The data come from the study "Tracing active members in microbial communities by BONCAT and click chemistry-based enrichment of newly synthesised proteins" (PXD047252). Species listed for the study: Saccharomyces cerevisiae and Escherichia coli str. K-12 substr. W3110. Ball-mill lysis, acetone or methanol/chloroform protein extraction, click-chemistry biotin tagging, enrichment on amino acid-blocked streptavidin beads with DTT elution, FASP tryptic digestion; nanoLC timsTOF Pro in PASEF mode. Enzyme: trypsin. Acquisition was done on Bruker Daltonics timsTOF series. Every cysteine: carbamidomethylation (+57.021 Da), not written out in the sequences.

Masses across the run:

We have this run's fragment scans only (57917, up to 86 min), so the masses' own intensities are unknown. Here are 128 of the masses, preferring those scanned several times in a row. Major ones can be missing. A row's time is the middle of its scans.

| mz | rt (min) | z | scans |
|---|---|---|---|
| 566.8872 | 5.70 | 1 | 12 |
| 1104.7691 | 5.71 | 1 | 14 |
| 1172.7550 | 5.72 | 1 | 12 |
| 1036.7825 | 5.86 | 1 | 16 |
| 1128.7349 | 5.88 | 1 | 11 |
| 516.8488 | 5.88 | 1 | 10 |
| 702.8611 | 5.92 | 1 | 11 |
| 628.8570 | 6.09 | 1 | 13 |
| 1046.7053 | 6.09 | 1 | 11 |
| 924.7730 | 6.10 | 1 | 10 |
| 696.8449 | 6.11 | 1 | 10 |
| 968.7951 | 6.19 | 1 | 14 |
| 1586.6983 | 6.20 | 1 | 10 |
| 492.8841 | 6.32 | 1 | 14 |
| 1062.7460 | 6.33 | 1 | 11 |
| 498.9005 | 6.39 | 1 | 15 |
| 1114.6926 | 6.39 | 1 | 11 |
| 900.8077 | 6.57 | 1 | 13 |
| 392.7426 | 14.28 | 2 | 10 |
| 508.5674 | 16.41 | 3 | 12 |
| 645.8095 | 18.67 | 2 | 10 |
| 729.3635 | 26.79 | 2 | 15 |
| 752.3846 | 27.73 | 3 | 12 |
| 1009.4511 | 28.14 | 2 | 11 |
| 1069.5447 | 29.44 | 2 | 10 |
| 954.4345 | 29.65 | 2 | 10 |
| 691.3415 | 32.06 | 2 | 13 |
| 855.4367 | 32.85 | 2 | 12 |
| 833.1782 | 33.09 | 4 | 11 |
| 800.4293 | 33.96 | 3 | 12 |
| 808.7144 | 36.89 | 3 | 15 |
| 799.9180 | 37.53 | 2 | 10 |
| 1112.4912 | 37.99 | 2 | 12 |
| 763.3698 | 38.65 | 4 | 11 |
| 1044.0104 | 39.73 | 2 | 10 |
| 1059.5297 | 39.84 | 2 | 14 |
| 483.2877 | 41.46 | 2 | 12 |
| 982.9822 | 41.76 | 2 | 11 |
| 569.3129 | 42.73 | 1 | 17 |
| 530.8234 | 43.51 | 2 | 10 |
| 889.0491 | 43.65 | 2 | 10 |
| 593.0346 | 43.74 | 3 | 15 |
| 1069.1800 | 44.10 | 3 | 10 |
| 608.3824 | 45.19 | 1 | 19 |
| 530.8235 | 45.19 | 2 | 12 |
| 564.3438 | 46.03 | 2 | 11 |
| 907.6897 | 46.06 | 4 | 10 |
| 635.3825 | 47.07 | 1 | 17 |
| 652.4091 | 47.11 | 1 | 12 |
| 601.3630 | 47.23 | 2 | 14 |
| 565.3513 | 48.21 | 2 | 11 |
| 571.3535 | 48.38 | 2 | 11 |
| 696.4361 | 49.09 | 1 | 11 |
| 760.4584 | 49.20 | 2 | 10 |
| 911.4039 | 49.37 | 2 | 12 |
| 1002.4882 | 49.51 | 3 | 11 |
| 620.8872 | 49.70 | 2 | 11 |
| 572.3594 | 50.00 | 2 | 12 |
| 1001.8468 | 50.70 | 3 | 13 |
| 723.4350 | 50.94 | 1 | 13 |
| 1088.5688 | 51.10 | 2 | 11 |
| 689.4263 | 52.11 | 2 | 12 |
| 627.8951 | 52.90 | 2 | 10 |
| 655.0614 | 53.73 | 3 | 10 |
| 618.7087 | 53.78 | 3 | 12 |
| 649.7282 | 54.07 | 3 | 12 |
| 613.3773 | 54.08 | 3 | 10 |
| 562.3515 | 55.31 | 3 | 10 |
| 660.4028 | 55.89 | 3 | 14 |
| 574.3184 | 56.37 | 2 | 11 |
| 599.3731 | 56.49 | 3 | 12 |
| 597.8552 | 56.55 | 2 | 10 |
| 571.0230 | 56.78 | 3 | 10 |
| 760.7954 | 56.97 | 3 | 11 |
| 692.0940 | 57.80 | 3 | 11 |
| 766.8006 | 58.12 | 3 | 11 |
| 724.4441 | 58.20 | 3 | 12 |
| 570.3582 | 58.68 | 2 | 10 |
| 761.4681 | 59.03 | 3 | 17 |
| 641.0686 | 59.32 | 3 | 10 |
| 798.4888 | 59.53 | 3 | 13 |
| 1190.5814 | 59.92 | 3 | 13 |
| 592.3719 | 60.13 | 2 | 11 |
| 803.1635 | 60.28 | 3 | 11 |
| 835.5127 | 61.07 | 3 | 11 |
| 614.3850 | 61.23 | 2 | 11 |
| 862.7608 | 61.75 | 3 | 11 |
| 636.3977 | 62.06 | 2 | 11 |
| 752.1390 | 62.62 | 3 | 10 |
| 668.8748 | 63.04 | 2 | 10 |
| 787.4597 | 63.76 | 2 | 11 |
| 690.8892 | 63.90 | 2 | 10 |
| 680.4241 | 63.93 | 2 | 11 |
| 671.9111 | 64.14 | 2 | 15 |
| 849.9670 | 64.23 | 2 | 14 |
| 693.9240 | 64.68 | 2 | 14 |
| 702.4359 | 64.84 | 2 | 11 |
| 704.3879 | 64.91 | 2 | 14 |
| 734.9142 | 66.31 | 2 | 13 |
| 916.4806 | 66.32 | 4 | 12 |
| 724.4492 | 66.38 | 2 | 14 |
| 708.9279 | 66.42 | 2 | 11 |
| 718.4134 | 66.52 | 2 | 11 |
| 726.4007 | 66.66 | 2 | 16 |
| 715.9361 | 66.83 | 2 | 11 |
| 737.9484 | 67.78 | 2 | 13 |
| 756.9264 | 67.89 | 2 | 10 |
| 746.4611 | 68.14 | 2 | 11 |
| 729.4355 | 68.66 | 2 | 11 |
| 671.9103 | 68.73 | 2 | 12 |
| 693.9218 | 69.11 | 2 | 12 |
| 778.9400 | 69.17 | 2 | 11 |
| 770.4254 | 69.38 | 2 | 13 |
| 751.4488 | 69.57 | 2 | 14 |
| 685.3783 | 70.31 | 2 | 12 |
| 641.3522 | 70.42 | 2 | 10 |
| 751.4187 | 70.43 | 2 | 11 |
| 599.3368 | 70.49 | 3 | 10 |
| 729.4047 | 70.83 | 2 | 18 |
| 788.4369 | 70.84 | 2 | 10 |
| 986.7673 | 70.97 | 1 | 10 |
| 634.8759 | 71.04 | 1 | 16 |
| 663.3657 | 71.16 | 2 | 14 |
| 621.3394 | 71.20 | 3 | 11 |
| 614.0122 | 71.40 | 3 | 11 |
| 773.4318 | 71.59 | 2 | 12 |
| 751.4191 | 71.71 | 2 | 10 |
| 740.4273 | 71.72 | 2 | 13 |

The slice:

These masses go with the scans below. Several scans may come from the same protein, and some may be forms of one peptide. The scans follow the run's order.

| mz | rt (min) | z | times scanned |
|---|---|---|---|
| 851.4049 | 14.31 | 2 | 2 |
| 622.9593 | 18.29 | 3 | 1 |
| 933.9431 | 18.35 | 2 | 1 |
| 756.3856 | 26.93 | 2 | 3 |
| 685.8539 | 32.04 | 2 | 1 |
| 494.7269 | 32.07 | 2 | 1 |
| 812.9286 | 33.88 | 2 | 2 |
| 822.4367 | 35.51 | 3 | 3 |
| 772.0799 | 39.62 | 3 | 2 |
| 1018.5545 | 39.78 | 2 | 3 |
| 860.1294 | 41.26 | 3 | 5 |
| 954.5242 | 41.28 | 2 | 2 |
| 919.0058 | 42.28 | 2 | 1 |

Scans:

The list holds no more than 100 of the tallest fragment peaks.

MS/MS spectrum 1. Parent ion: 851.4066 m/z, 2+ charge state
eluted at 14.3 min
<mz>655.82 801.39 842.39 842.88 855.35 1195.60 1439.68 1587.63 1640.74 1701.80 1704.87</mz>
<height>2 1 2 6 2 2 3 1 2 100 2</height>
Marked peaks: 1195.60 [y10], 655.82 [y11²⁺ +D], 1439.68 [y12 +E], 855.35 [b7], 842.39 [p-H2O²⁺], 842.88 [p-NH3²⁺], 1701.80 [p]
ID: YVEDNYATKEDAKR
Est. probability: 90%

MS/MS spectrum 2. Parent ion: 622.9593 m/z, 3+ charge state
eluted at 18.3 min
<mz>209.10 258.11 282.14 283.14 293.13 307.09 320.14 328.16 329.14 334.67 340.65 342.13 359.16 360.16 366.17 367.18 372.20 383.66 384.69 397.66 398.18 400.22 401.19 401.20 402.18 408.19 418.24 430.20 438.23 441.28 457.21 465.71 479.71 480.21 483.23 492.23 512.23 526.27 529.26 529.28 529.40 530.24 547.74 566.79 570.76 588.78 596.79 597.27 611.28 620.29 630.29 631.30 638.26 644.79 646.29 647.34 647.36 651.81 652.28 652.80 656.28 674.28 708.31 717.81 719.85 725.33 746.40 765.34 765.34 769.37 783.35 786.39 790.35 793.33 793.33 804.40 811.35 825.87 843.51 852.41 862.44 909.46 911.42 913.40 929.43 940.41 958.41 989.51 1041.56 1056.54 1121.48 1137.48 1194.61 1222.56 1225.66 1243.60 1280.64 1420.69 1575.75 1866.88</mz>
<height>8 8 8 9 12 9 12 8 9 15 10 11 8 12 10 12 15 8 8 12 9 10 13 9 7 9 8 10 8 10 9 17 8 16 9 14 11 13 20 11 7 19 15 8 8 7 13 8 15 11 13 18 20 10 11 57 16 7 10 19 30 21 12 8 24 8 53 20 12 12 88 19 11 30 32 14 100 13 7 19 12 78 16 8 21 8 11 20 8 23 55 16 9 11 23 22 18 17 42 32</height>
Marked peaks: 647.34 [y6], 746.40 [y7 +V], 909.46 [y8 +Y], 1056.54 [y9 +F], 1280.64 [y11 +SH], 719.85 [y13²⁺ +GT], 1575.75 [y14 +H], 852.41 [y16²⁺ +GA], 674.28 [b7], 811.35 [b8 +H], 958.41 [b9 +F], 479.71 [b9²⁺], 1121.48 [b10 +Y], 725.33 [b13²⁺ +VTQ], 400.22 [y4-H2O], 401.20 [y4-NH3], 529.26 [y5-NH3], 588.78 [y10-NH3²⁺], 1420.69 [y13-H2O], 656.28 [b7-H2O], 793.33 [b8-H2O], 940.41 [b9-H2O], 646.29 [a7], 783.35 [a8], 1866.88 [p], 430.20 [internal TQEA]
ID: YGAHGTSHFYVTQEAAK
Est. probability: 99%

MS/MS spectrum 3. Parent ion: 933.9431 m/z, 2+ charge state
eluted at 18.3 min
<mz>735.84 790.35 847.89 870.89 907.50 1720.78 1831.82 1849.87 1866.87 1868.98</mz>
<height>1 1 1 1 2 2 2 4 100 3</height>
Marked peaks: 1720.78 [b16], 1866.87 [p]
ID: YGAHGTSHFYVTQEAAK
Est. probability: 60%

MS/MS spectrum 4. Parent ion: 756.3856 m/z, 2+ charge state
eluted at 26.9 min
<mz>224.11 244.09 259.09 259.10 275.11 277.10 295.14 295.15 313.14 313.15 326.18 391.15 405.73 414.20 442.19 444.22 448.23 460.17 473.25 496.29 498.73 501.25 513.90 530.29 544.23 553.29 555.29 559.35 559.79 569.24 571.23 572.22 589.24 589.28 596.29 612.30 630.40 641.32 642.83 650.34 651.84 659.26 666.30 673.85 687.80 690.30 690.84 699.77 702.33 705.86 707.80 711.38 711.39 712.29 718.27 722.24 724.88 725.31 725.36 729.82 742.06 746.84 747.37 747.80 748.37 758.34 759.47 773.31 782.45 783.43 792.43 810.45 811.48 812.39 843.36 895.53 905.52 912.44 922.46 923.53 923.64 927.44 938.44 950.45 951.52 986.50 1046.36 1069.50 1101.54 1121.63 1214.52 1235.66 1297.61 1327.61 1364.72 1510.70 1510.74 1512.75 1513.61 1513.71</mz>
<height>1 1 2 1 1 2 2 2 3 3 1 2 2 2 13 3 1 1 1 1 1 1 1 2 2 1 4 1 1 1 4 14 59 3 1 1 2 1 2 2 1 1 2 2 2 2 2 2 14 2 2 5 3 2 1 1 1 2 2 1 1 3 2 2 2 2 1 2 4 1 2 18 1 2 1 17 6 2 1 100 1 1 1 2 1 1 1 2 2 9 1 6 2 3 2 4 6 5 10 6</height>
Marked peaks: 277.10 [y2 +EE], 391.15 [y3 +N], 589.24 [y5 +PT], 702.33 [y6 +I], 444.22 [b4], 612.30 [b6 +PA], 711.38 [b7 +V], 810.45 [b8 +V], 405.73 [b8²⁺], 923.53 [b9 +I], 1121.63 [b11 +PT], 1235.66 [b12 +N], 1364.72 [b13 +E], 259.09 [y2-H2O], 571.23 [y5-H2O], 572.22 [y5-NH3], 792.43 [b8-H2O], 905.52 [b9-H2O], 673.85 [b13-H2O²⁺], 895.53 [a9], 747.37 [p-H2O²⁺], 244.09 [internal NE], 295.14 [internal PTN-H2O], 313.15 [internal PTN], 442.19 [internal PTNE]
ID: EGTRPAVVIPTNEE
Est. probability: 99%

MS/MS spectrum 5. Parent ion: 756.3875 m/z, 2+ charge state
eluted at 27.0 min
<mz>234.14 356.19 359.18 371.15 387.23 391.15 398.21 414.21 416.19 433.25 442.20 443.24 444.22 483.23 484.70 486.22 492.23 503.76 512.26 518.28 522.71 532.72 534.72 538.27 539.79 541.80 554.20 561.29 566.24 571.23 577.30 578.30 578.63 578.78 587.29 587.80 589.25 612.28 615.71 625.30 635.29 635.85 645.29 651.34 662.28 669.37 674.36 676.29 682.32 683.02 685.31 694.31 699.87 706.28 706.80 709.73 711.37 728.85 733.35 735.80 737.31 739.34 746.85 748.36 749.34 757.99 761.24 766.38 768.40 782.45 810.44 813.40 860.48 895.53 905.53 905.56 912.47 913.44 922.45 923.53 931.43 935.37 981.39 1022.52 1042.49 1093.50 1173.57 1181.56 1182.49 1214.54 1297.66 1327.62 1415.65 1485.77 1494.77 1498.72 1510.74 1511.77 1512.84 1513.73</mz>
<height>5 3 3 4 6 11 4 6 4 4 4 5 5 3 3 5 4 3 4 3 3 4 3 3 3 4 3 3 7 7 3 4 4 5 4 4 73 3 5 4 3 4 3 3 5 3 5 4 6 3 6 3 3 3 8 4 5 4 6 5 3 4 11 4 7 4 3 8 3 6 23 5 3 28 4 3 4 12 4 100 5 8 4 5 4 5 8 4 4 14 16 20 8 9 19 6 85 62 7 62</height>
Marked peaks: 391.15 [y3 +NEE], 589.25 [y5 +PT], 444.22 [b4], 711.37 [b7 +PAV], 356.19 [b7²⁺], 810.44 [b8 +V], 923.53 [b9 +I], 571.23 [y5-H2O], 685.31 [y6-NH3], 905.53 [b9-H2O], 674.36 [b13-NH3²⁺], 782.45 [a8], 895.53 [a9], 1511.77 [p]
ID: EGTRPAVVIPTNEE
Est. probability: 35%

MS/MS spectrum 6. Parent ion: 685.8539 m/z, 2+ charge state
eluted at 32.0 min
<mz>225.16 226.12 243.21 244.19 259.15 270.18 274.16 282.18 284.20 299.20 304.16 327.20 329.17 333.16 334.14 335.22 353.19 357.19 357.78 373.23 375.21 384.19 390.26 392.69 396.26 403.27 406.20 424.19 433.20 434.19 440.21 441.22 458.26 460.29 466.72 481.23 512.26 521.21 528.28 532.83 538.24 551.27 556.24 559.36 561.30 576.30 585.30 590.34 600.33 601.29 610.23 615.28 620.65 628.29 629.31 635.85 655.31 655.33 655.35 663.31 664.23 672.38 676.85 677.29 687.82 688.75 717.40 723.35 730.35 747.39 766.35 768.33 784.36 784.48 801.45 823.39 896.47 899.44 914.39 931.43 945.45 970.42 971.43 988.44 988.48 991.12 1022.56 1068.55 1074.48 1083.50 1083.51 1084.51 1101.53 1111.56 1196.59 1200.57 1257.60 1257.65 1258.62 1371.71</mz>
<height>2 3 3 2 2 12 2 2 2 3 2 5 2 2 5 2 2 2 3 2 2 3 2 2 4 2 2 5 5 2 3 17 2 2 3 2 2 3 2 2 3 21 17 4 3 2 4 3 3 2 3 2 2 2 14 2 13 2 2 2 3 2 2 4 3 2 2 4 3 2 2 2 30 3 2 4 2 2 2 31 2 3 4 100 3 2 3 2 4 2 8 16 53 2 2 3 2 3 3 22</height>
Marked peaks: 304.16 [y2 +ER], 441.22 [y3 +H], 556.24 [y4 +D], 655.31 [y5 +V], 784.36 [y6 +E], 392.69 [y6²⁺], 931.43 [y7 +F], 988.44 [y8 +G], 1101.53 [y9 +L], 551.27 [y9²⁺], 1257.60 [y11 +GV], 629.31 [y11²⁺], 270.18 [b3 +LGV], 1196.59 [b11], 424.19 [y3-NH3], 538.24 [y4-H2O], 766.35 [y6-H2O], 914.39 [y7-NH3], 970.42 [y8-H2O], 971.43 [y8-NH3], 1083.51 [y9-H2O], 1084.51 [y9-NH3], 676.85 [p-H2O²⁺], 327.20 [internal GVLG], 334.14 [internal GFE]
ID: LGVLGFEVDHER
Est. probability: 99%

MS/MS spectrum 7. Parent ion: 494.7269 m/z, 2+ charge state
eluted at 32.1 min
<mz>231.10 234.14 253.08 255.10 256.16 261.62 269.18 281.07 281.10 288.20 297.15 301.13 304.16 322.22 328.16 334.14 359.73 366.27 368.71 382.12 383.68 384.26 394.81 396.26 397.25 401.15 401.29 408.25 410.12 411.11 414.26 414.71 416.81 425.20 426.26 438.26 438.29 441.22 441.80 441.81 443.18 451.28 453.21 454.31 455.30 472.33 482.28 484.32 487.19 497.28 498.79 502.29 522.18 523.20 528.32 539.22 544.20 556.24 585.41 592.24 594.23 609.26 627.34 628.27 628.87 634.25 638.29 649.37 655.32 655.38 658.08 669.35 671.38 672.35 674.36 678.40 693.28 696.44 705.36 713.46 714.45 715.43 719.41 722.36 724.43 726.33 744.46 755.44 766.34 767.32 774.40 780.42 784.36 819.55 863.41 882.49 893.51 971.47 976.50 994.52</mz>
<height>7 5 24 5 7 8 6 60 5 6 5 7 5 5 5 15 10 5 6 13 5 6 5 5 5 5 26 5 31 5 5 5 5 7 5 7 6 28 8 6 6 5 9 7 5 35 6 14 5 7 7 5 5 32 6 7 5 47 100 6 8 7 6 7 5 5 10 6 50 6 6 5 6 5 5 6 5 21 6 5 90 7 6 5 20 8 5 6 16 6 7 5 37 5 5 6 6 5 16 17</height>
Relative to scan 6, the neutral mass is about 382.25 Da lighter. Shared peaks include scan 6's y2, y3, y4, y5 and y6.
Marked peaks: 304.16 [y2 +ER], 441.22 [y3 +H], 556.24 [y4 +D], 655.32 [y5 +V], 328.16 [y5²⁺], 784.36 [y6 +E], 334.14 [b3 +GFE], 539.22 [y4-NH3], 638.29 [y5-NH3], 766.34 [y6-H2O], 767.32 [y6-NH3], 383.68 [y6-H2O²⁺]
ID: GFEVDHER
Est. probability: 98%

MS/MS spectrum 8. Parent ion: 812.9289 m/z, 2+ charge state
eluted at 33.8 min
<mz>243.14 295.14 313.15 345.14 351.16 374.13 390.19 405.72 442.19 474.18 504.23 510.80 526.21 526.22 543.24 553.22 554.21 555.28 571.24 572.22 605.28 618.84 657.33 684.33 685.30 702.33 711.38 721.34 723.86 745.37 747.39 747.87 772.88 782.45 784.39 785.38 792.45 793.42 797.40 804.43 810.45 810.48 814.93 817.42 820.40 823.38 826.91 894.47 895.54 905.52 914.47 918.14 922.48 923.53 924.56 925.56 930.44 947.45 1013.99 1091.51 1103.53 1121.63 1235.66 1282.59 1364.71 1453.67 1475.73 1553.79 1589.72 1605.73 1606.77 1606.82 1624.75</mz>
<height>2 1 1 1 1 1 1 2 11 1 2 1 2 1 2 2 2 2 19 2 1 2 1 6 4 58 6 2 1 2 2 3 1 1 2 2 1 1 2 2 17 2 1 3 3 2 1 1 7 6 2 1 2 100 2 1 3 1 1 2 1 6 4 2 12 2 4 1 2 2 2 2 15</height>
Against scan 4, the neutral mass is about 113.09 Da heavier. Shared peaks include that scan's b7, b8, b8²⁺, b9, b11, b12 and b13. Moved by the same mass: scan 4's y2 to 390.19 (y3 here), y3 to 504.23 (y4 here), y5 to 702.33 (y6 here).
Marked peaks: 390.19 [y3 +EEL], 504.23 [y4 +N], 605.28 [y5 +T], 702.33 [y6 +P], 914.47 [y8 +VI], 711.38 [b7], 810.45 [b8 +V], 405.72 [b8²⁺], 923.53 [b9 +I], 510.80 [b10²⁺ +P], 1121.63 [b11 +T], 1235.66 [b12 +N], 1364.71 [b13 +E], 747.39 [b14²⁺ +E], 243.14 [y2-H2O], 684.33 [y6-H2O], 685.30 [y6-NH3], 797.40 [y7-H2O], 792.45 [b8-H2O], 793.42 [b8-NH3], 905.52 [b9-H2O], 1475.73 [b14-H2O], 782.45 [a8], 895.54 [a9], 345.14 [internal TNE], 442.19 [internal PTNE], 474.18 [internal TNEE], 571.24 [internal PTNEE]
ID: EGTRPAVVIPTNEEL
Est. probability: 99%

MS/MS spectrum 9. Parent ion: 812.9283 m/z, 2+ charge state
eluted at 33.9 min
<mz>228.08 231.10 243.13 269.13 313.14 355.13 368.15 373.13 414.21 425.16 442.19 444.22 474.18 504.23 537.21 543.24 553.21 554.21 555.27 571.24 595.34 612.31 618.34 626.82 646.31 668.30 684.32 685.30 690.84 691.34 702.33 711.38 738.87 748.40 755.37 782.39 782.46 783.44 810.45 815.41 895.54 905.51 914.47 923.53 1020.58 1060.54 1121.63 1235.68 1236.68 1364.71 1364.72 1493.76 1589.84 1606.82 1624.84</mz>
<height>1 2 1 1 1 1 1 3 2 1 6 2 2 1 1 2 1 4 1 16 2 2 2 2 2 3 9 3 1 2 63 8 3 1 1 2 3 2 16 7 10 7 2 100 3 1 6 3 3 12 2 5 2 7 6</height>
Same precursor as scan 8 and at about the same time. Recurring here: scan 8's b8, b9, b11, b12, b13, y4, y6 and y8.
Marked peaks: 504.23 [y4], 702.33 [y6 +PT], 815.41 [y7 +I], 914.47 [y8 +V], 748.40 [y14²⁺], 444.22 [b4], 612.31 [b6 +PA], 711.38 [b7 +V], 810.45 [b8 +V], 923.53 [b9 +I], 1020.58 [b10 +P], 1121.63 [b11 +T], 1235.68 [b12 +N], 618.34 [b12²⁺], 1364.71 [b13 +E], 1493.76 [b14 +E], 243.13 [y2-H2O], 684.32 [y6-H2O], 685.30 [y6-NH3], 905.51 [b9-H2O], 738.87 [b14-NH3²⁺], 895.54 [a9], 373.13 [internal NEE], 442.19 [internal PTNE], 474.18 [internal TNEE], 571.24 [internal PTNEE], 1236.68 [b12 13C]
ID: EGTRPAVVIPTNEEL
Est. probability: 99%

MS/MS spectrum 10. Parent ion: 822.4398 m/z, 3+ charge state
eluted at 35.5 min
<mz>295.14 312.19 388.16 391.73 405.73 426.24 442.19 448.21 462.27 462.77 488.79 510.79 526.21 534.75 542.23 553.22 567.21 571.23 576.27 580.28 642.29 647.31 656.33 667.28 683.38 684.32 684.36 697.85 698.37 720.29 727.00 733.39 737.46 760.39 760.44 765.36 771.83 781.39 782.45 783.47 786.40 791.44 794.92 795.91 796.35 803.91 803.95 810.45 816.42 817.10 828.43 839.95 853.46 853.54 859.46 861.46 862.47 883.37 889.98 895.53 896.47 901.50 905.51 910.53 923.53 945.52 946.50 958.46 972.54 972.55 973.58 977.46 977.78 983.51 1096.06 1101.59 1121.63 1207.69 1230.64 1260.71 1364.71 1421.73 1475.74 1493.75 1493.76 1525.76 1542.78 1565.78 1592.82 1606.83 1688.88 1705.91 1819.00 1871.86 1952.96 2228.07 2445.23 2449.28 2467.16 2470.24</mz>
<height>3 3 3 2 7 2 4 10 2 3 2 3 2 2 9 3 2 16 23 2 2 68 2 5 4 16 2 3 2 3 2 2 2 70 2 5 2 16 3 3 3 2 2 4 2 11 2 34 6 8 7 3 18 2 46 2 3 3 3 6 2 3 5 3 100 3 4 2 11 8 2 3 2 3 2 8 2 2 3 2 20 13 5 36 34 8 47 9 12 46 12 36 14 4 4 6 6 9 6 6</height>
Against scan 8, this peptide measures about 840.45 Da heavier. Shared peaks include scan 8's b8, b8²⁺, b9, b10²⁺, b11 and b13. Shifted by that mass: scan 8's y3 to 1230.64 (y11 here), y6 to 1542.78 (y14 here).
Marked peaks: 448.21 [y4], 576.27 [y5 +Q], 647.31 [y6 +A], 760.39 [y7 +I], 859.46 [y8 +V], 972.55 [y9 +L], 1101.59 [y10 +E], 1230.64 [y11 +E], 1542.78 [y14 +PTN], 828.43 [y15²⁺ +I], 810.45 [b8], 405.73 [b8²⁺], 923.53 [b9 +I], 462.27 [b9²⁺], 510.79 [b10²⁺ +P], 1121.63 [b11 +T], 1364.71 [b13 +NE], 1493.76 [b14 +E], 1606.83 [b15 +L], 803.91 [b15²⁺], 1705.91 [b16 +V], 853.46 [b16²⁺], 1819.00 [b17 +I], 945.52 [b18²⁺ +A], 1525.76 [y14-NH3], 905.51 [b9-H2O], 1475.74 [b14-H2O], 794.92 [b15-H2O²⁺], 1688.88 [b16-NH3], 901.50 [b17-NH3²⁺], 782.45 [a8], 895.53 [a9], 442.19 [internal PTNE], 571.23 [internal PTNEE], 684.32 [internal PTNEEL]
ID: EGTRPAVVIPTNEELVIAQDASR
Est. probability: 99%

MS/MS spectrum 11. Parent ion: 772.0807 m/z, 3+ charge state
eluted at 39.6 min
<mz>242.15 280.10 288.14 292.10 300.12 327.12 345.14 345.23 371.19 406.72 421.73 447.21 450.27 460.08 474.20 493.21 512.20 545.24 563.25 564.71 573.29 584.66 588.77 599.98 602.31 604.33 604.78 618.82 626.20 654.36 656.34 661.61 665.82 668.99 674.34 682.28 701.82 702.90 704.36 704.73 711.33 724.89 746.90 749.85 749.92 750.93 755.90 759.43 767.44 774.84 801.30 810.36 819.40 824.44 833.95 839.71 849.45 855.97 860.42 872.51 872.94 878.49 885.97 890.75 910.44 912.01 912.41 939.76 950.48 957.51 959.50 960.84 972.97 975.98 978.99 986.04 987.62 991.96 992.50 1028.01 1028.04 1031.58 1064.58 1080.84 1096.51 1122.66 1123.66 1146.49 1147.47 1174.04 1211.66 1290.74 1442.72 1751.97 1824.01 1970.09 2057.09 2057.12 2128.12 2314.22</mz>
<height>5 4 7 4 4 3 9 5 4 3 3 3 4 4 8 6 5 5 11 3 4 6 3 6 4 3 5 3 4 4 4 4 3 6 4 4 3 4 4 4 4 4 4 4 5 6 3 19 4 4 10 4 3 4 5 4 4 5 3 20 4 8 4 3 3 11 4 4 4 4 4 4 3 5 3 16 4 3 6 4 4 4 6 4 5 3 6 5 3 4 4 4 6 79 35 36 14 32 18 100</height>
Marked peaks: 759.43 [y7], 872.51 [y8 +I], 1122.66 [y10 +HL], 1290.74 [y12 +PA], 702.90 [y13²⁺ +N], 1751.97 [y16 +PLH], 912.01 [y17²⁺ +A], 1970.09 [y18 +F], 2057.12 [y19 +S], 1064.58 [y20²⁺ +A], 345.14 [b4], 563.25 [b6 +FA], 910.44 [b9 +PLH], 1442.72 [b14], 992.50 [b19²⁺], 1028.01 [b20²⁺ +A], 474.20 [b5-H2O], 545.24 [b6-H2O], 2314.22 [p]
ID: DAASFAPLHNPAHLIGIEEALK
Est. probability: 99%

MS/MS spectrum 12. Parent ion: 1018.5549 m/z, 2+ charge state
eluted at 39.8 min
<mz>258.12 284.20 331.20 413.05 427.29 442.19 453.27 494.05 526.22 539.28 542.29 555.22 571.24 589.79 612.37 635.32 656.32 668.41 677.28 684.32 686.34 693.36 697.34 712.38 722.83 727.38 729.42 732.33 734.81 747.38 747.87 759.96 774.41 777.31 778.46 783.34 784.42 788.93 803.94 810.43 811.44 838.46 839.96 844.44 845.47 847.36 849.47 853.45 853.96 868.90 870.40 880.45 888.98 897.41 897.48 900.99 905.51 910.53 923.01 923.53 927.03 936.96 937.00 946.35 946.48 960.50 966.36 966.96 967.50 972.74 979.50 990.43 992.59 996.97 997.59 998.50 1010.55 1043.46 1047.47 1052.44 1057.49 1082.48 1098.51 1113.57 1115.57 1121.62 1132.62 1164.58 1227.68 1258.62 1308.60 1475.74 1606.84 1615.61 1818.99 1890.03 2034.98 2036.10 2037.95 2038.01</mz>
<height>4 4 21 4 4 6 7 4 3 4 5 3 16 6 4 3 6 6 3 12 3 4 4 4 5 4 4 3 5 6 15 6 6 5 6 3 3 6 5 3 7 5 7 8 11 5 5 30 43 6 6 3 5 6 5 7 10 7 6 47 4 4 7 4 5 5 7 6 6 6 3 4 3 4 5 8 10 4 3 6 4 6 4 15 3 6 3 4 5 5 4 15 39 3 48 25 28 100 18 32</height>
Relative to scan 8, the neutral mass is about 411.25 Da heavier. Shared peaks include scan 8's b9, b11 and b14²⁺. Shifted by that mass: that scan's y6 to 1113.57 (y10 here).
Marked peaks: 331.20 [y3 +IAQ], 1113.57 [y10], 923.53 [b9], 1121.62 [b11 +PT], 747.38 [b14²⁺ +NEE], 1606.84 [b15 +L], 853.45 [b16²⁺ +V], 1818.99 [b17 +I], 1890.03 [b18 +A], 784.42 [y7-NH3], 897.48 [y8-H2O], 998.50 [y9-H2O], 693.36 [b7-H2O], 905.51 [b9-H2O], 453.27 [b9-H2O²⁺], 1475.74 [b14-H2O], 844.44 [b16-H2O²⁺], 900.99 [b17-H2O²⁺], 937.00 [b18-NH3²⁺], 2036.10 [p], 571.24 [internal PTNEE], 684.32 [internal PTNEEL], 853.96 [b16²⁺ 13C]
ID: EGTRPAVVIPTNEELVIAQ
Est. probability: 55%

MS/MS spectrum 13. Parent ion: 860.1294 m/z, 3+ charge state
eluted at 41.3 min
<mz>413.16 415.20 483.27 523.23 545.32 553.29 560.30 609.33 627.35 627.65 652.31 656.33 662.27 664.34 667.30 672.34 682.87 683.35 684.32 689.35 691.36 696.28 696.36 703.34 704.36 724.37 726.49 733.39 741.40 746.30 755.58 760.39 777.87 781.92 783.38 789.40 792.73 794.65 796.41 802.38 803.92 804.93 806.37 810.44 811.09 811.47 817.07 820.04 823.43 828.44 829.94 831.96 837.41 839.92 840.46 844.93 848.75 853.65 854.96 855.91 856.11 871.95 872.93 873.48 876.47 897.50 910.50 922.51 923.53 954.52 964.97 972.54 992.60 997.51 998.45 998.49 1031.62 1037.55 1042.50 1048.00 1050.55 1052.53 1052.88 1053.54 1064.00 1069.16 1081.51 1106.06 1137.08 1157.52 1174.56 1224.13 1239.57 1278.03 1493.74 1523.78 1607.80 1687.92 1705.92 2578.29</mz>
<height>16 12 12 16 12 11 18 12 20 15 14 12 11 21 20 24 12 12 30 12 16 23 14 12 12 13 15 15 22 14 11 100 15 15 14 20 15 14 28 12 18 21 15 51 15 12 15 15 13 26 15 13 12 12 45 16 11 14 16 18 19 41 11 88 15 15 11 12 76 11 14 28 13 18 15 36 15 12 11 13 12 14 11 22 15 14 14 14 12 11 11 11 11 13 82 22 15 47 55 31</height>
Compared with scan 10, this peptide measures about 113.07 Da heavier. Shared peaks include scan 10's b8, b9, b14, b15²⁺ and b16. Moved by the same mass: that scan's y5 to 689.35 (y6 here), y6 to 760.39 (y7 here), y7 to 873.48 (y8 here), y8 to 972.54 (y9 here).
Marked peaks: 689.35 [y6], 760.39 [y7 +A], 873.48 [y8 +I], 972.54 [y9 +V], 828.44 [y15²⁺], 810.44 [b8], 923.53 [b9 +I], 682.87 [b13²⁺], 1493.74 [b14 +E], 803.92 [b15²⁺ +L], 1705.92 [b16 +V], 1224.13 [b23²⁺], 672.34 [y6-NH3], 954.52 [y9-H2O], 876.47 [y16-NH3²⁺], 609.33 [b12-H2O²⁺], 1687.92 [b16-H2O], 1137.08 [b22-H2O²⁺], 684.32 [internal PTNEEL]
ID: EGTRPAVVIPTNEELVIAQDASRL
Est. probability: 90%

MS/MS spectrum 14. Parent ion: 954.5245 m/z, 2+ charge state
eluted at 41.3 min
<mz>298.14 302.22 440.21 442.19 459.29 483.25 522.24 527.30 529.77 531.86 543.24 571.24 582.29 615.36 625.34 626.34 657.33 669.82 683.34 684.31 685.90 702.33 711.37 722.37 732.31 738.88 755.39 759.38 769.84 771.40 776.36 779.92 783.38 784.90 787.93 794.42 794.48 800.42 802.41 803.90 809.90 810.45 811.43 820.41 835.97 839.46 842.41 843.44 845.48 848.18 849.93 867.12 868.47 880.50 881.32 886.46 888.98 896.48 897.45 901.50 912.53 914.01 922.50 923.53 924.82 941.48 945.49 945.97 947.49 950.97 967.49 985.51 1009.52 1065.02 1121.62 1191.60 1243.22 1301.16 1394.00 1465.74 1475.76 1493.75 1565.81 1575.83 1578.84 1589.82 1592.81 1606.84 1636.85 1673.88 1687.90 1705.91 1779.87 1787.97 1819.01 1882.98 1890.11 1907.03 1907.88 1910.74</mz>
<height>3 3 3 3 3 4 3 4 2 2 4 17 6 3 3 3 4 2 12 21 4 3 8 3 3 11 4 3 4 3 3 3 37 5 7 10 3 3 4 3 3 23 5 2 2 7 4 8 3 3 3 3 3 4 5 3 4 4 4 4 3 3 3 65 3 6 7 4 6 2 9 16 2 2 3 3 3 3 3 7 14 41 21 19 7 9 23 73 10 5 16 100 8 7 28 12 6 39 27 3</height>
Compared with scan 8, this peptide measures about 283.19 Da heavier. Recurring here: scan 8's b7, b8, b9 and b11. Shifted by that mass: that scan's y6 to 985.51 (y9 here).
Marked peaks: 985.51 [y9], 711.37 [b7], 810.45 [b8 +V], 923.53 [b9 +I], 1121.62 [b11 +PT], 1493.75 [b14 +NEE], 1606.84 [b15 +L], 1705.91 [b16 +V], 1819.01 [b17 +I], 1475.76 [b14-H2O], 738.88 [b14-NH3²⁺], 1589.82 [b15-NH3], 1687.90 [b16-H2O], 901.50 [b17-NH3²⁺], 1578.84 [a15], 442.19 [internal PTNE], 571.24 [internal PTNEE], 684.31 [internal PTNEEL]
ID: EGTRPAVVIPTNEELVIA
Est. probability: 90%

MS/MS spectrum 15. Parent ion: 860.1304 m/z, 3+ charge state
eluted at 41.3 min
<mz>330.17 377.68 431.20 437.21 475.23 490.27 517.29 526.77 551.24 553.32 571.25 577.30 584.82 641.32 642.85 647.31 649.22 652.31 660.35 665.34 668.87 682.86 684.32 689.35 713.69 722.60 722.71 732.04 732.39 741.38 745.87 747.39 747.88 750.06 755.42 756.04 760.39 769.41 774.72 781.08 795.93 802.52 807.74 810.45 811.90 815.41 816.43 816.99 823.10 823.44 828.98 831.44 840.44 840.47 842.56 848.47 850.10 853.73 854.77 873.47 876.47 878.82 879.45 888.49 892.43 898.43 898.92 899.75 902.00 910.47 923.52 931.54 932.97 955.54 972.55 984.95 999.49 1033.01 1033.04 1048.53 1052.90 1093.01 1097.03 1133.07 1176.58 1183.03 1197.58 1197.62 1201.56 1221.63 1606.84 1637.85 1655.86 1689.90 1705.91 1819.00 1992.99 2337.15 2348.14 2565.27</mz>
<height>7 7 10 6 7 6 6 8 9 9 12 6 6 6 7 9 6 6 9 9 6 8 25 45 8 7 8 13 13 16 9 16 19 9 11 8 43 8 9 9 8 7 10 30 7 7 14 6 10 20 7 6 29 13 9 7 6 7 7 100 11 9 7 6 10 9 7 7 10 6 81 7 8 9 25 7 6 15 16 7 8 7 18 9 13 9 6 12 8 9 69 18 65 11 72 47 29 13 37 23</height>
Same precursor as scan 13 and at about the same time. The peaks in common include that scan's b8, b9, b13²⁺, b16, y6, y7, y8 and y9.
Marked peaks: 689.35 [y6], 760.39 [y7 +A], 873.47 [y8 +I], 972.55 [y9 +V], 1655.86 [y15], 810.45 [b8], 923.52 [b9 +I], 682.86 [b13²⁺], 747.39 [b14²⁺ +E], 1606.84 [b15 +L], 1705.91 [b16 +V], 1819.00 [b17 +I], 1197.62 [y11-NH3], 1637.85 [y15-H2O], 876.47 [y16-NH3²⁺], 747.88 [b14²⁺ 13C]
ID: EGTRPAVVIPTNEELVIAQDASRL
Est. probability: 90%

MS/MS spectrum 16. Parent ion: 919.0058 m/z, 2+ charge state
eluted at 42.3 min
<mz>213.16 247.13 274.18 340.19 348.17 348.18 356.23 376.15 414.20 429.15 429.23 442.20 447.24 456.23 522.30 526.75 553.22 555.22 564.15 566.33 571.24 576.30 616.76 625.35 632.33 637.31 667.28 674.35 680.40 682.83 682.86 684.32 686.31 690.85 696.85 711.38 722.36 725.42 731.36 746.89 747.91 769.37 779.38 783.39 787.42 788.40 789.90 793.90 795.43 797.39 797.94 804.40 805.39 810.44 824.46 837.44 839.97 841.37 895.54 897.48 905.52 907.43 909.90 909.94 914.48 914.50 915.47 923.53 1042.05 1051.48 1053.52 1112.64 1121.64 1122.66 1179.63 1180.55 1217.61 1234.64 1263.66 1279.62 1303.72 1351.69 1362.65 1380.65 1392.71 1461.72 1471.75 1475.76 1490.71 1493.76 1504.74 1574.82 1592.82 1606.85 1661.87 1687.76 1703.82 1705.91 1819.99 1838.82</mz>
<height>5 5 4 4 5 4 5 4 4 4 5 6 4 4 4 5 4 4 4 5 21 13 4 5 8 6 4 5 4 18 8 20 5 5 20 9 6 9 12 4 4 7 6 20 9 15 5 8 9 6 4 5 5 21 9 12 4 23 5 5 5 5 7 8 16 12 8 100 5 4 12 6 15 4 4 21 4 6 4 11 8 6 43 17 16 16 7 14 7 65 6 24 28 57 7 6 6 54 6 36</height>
Against scan 14, the neutral mass is about 71.04 Da lighter. Shared peaks include that scan's b7, b8, b9, b11, b14, b15 and b16. Shifted by that mass: that scan's y9 to 914.48 (y8 here).
Marked peaks: 914.48 [y8], 711.38 [b7], 810.44 [b8 +V], 923.53 [b9 +I], 1121.64 [b11 +PT], 682.86 [b13²⁺ +NE], 1493.76 [b14 +E], 1606.85 [b15 +L], 1705.91 [b16 +V], 905.52 [b9-H2O], 674.35 [b13-NH3²⁺], 1475.76 [b14-H2O], 895.54 [a9], 571.24 [internal PTNEE], 684.32 [internal PTNEEL]
ID: EGTRPAVVIPTNEELVI
Est. probability: 99%

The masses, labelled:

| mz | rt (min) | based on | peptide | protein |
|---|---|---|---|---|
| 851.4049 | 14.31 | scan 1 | YVEDNYATKEDAKR | ackA |
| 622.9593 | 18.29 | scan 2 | YGAHGTSHFYVTQEAAK | ackA |
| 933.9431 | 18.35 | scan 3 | YGAHGTSHFYVTQEAAK (uncertain) | ackA, if the peptide is right |
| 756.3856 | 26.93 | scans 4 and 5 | EGTRPAVVIPTNEE | ackA |
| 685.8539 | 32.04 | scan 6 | LGVLGFEVDHER | ackA |
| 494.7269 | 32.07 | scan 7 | GFEVDHER | ackA |
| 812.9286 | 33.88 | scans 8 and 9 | EGTRPAVVIPTNEEL | ackA |
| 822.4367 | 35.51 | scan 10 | EGTRPAVVIPTNEELVIAQDASR | ackA |
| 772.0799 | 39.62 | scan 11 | DAASFAPLHNPAHLIGIEEALK | ackA |
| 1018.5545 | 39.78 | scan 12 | EGTRPAVVIPTNEELVIAQ (uncertain) | ackA, if the peptide is right |
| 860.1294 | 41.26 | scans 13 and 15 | EGTRPAVVIPTNEELVIAQDASRL | ackA |
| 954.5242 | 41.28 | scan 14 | EGTRPAVVIPTNEELVIA | ackA |
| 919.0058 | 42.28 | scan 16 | EGTRPAVVIPTNEELVI | ackA |

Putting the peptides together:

- Scans 1, 2, 4, 6, 7, 8, 9, 10, 11, 13, 14, 15 and 16: 11 peptides of Acetate kinase (ackA, P0A6A5). These scans cover residues 115-136, 179-195, 288-301, 349-360 and 375-398 of its 400 residues. Scans 3, 5 and 12 may belong here too.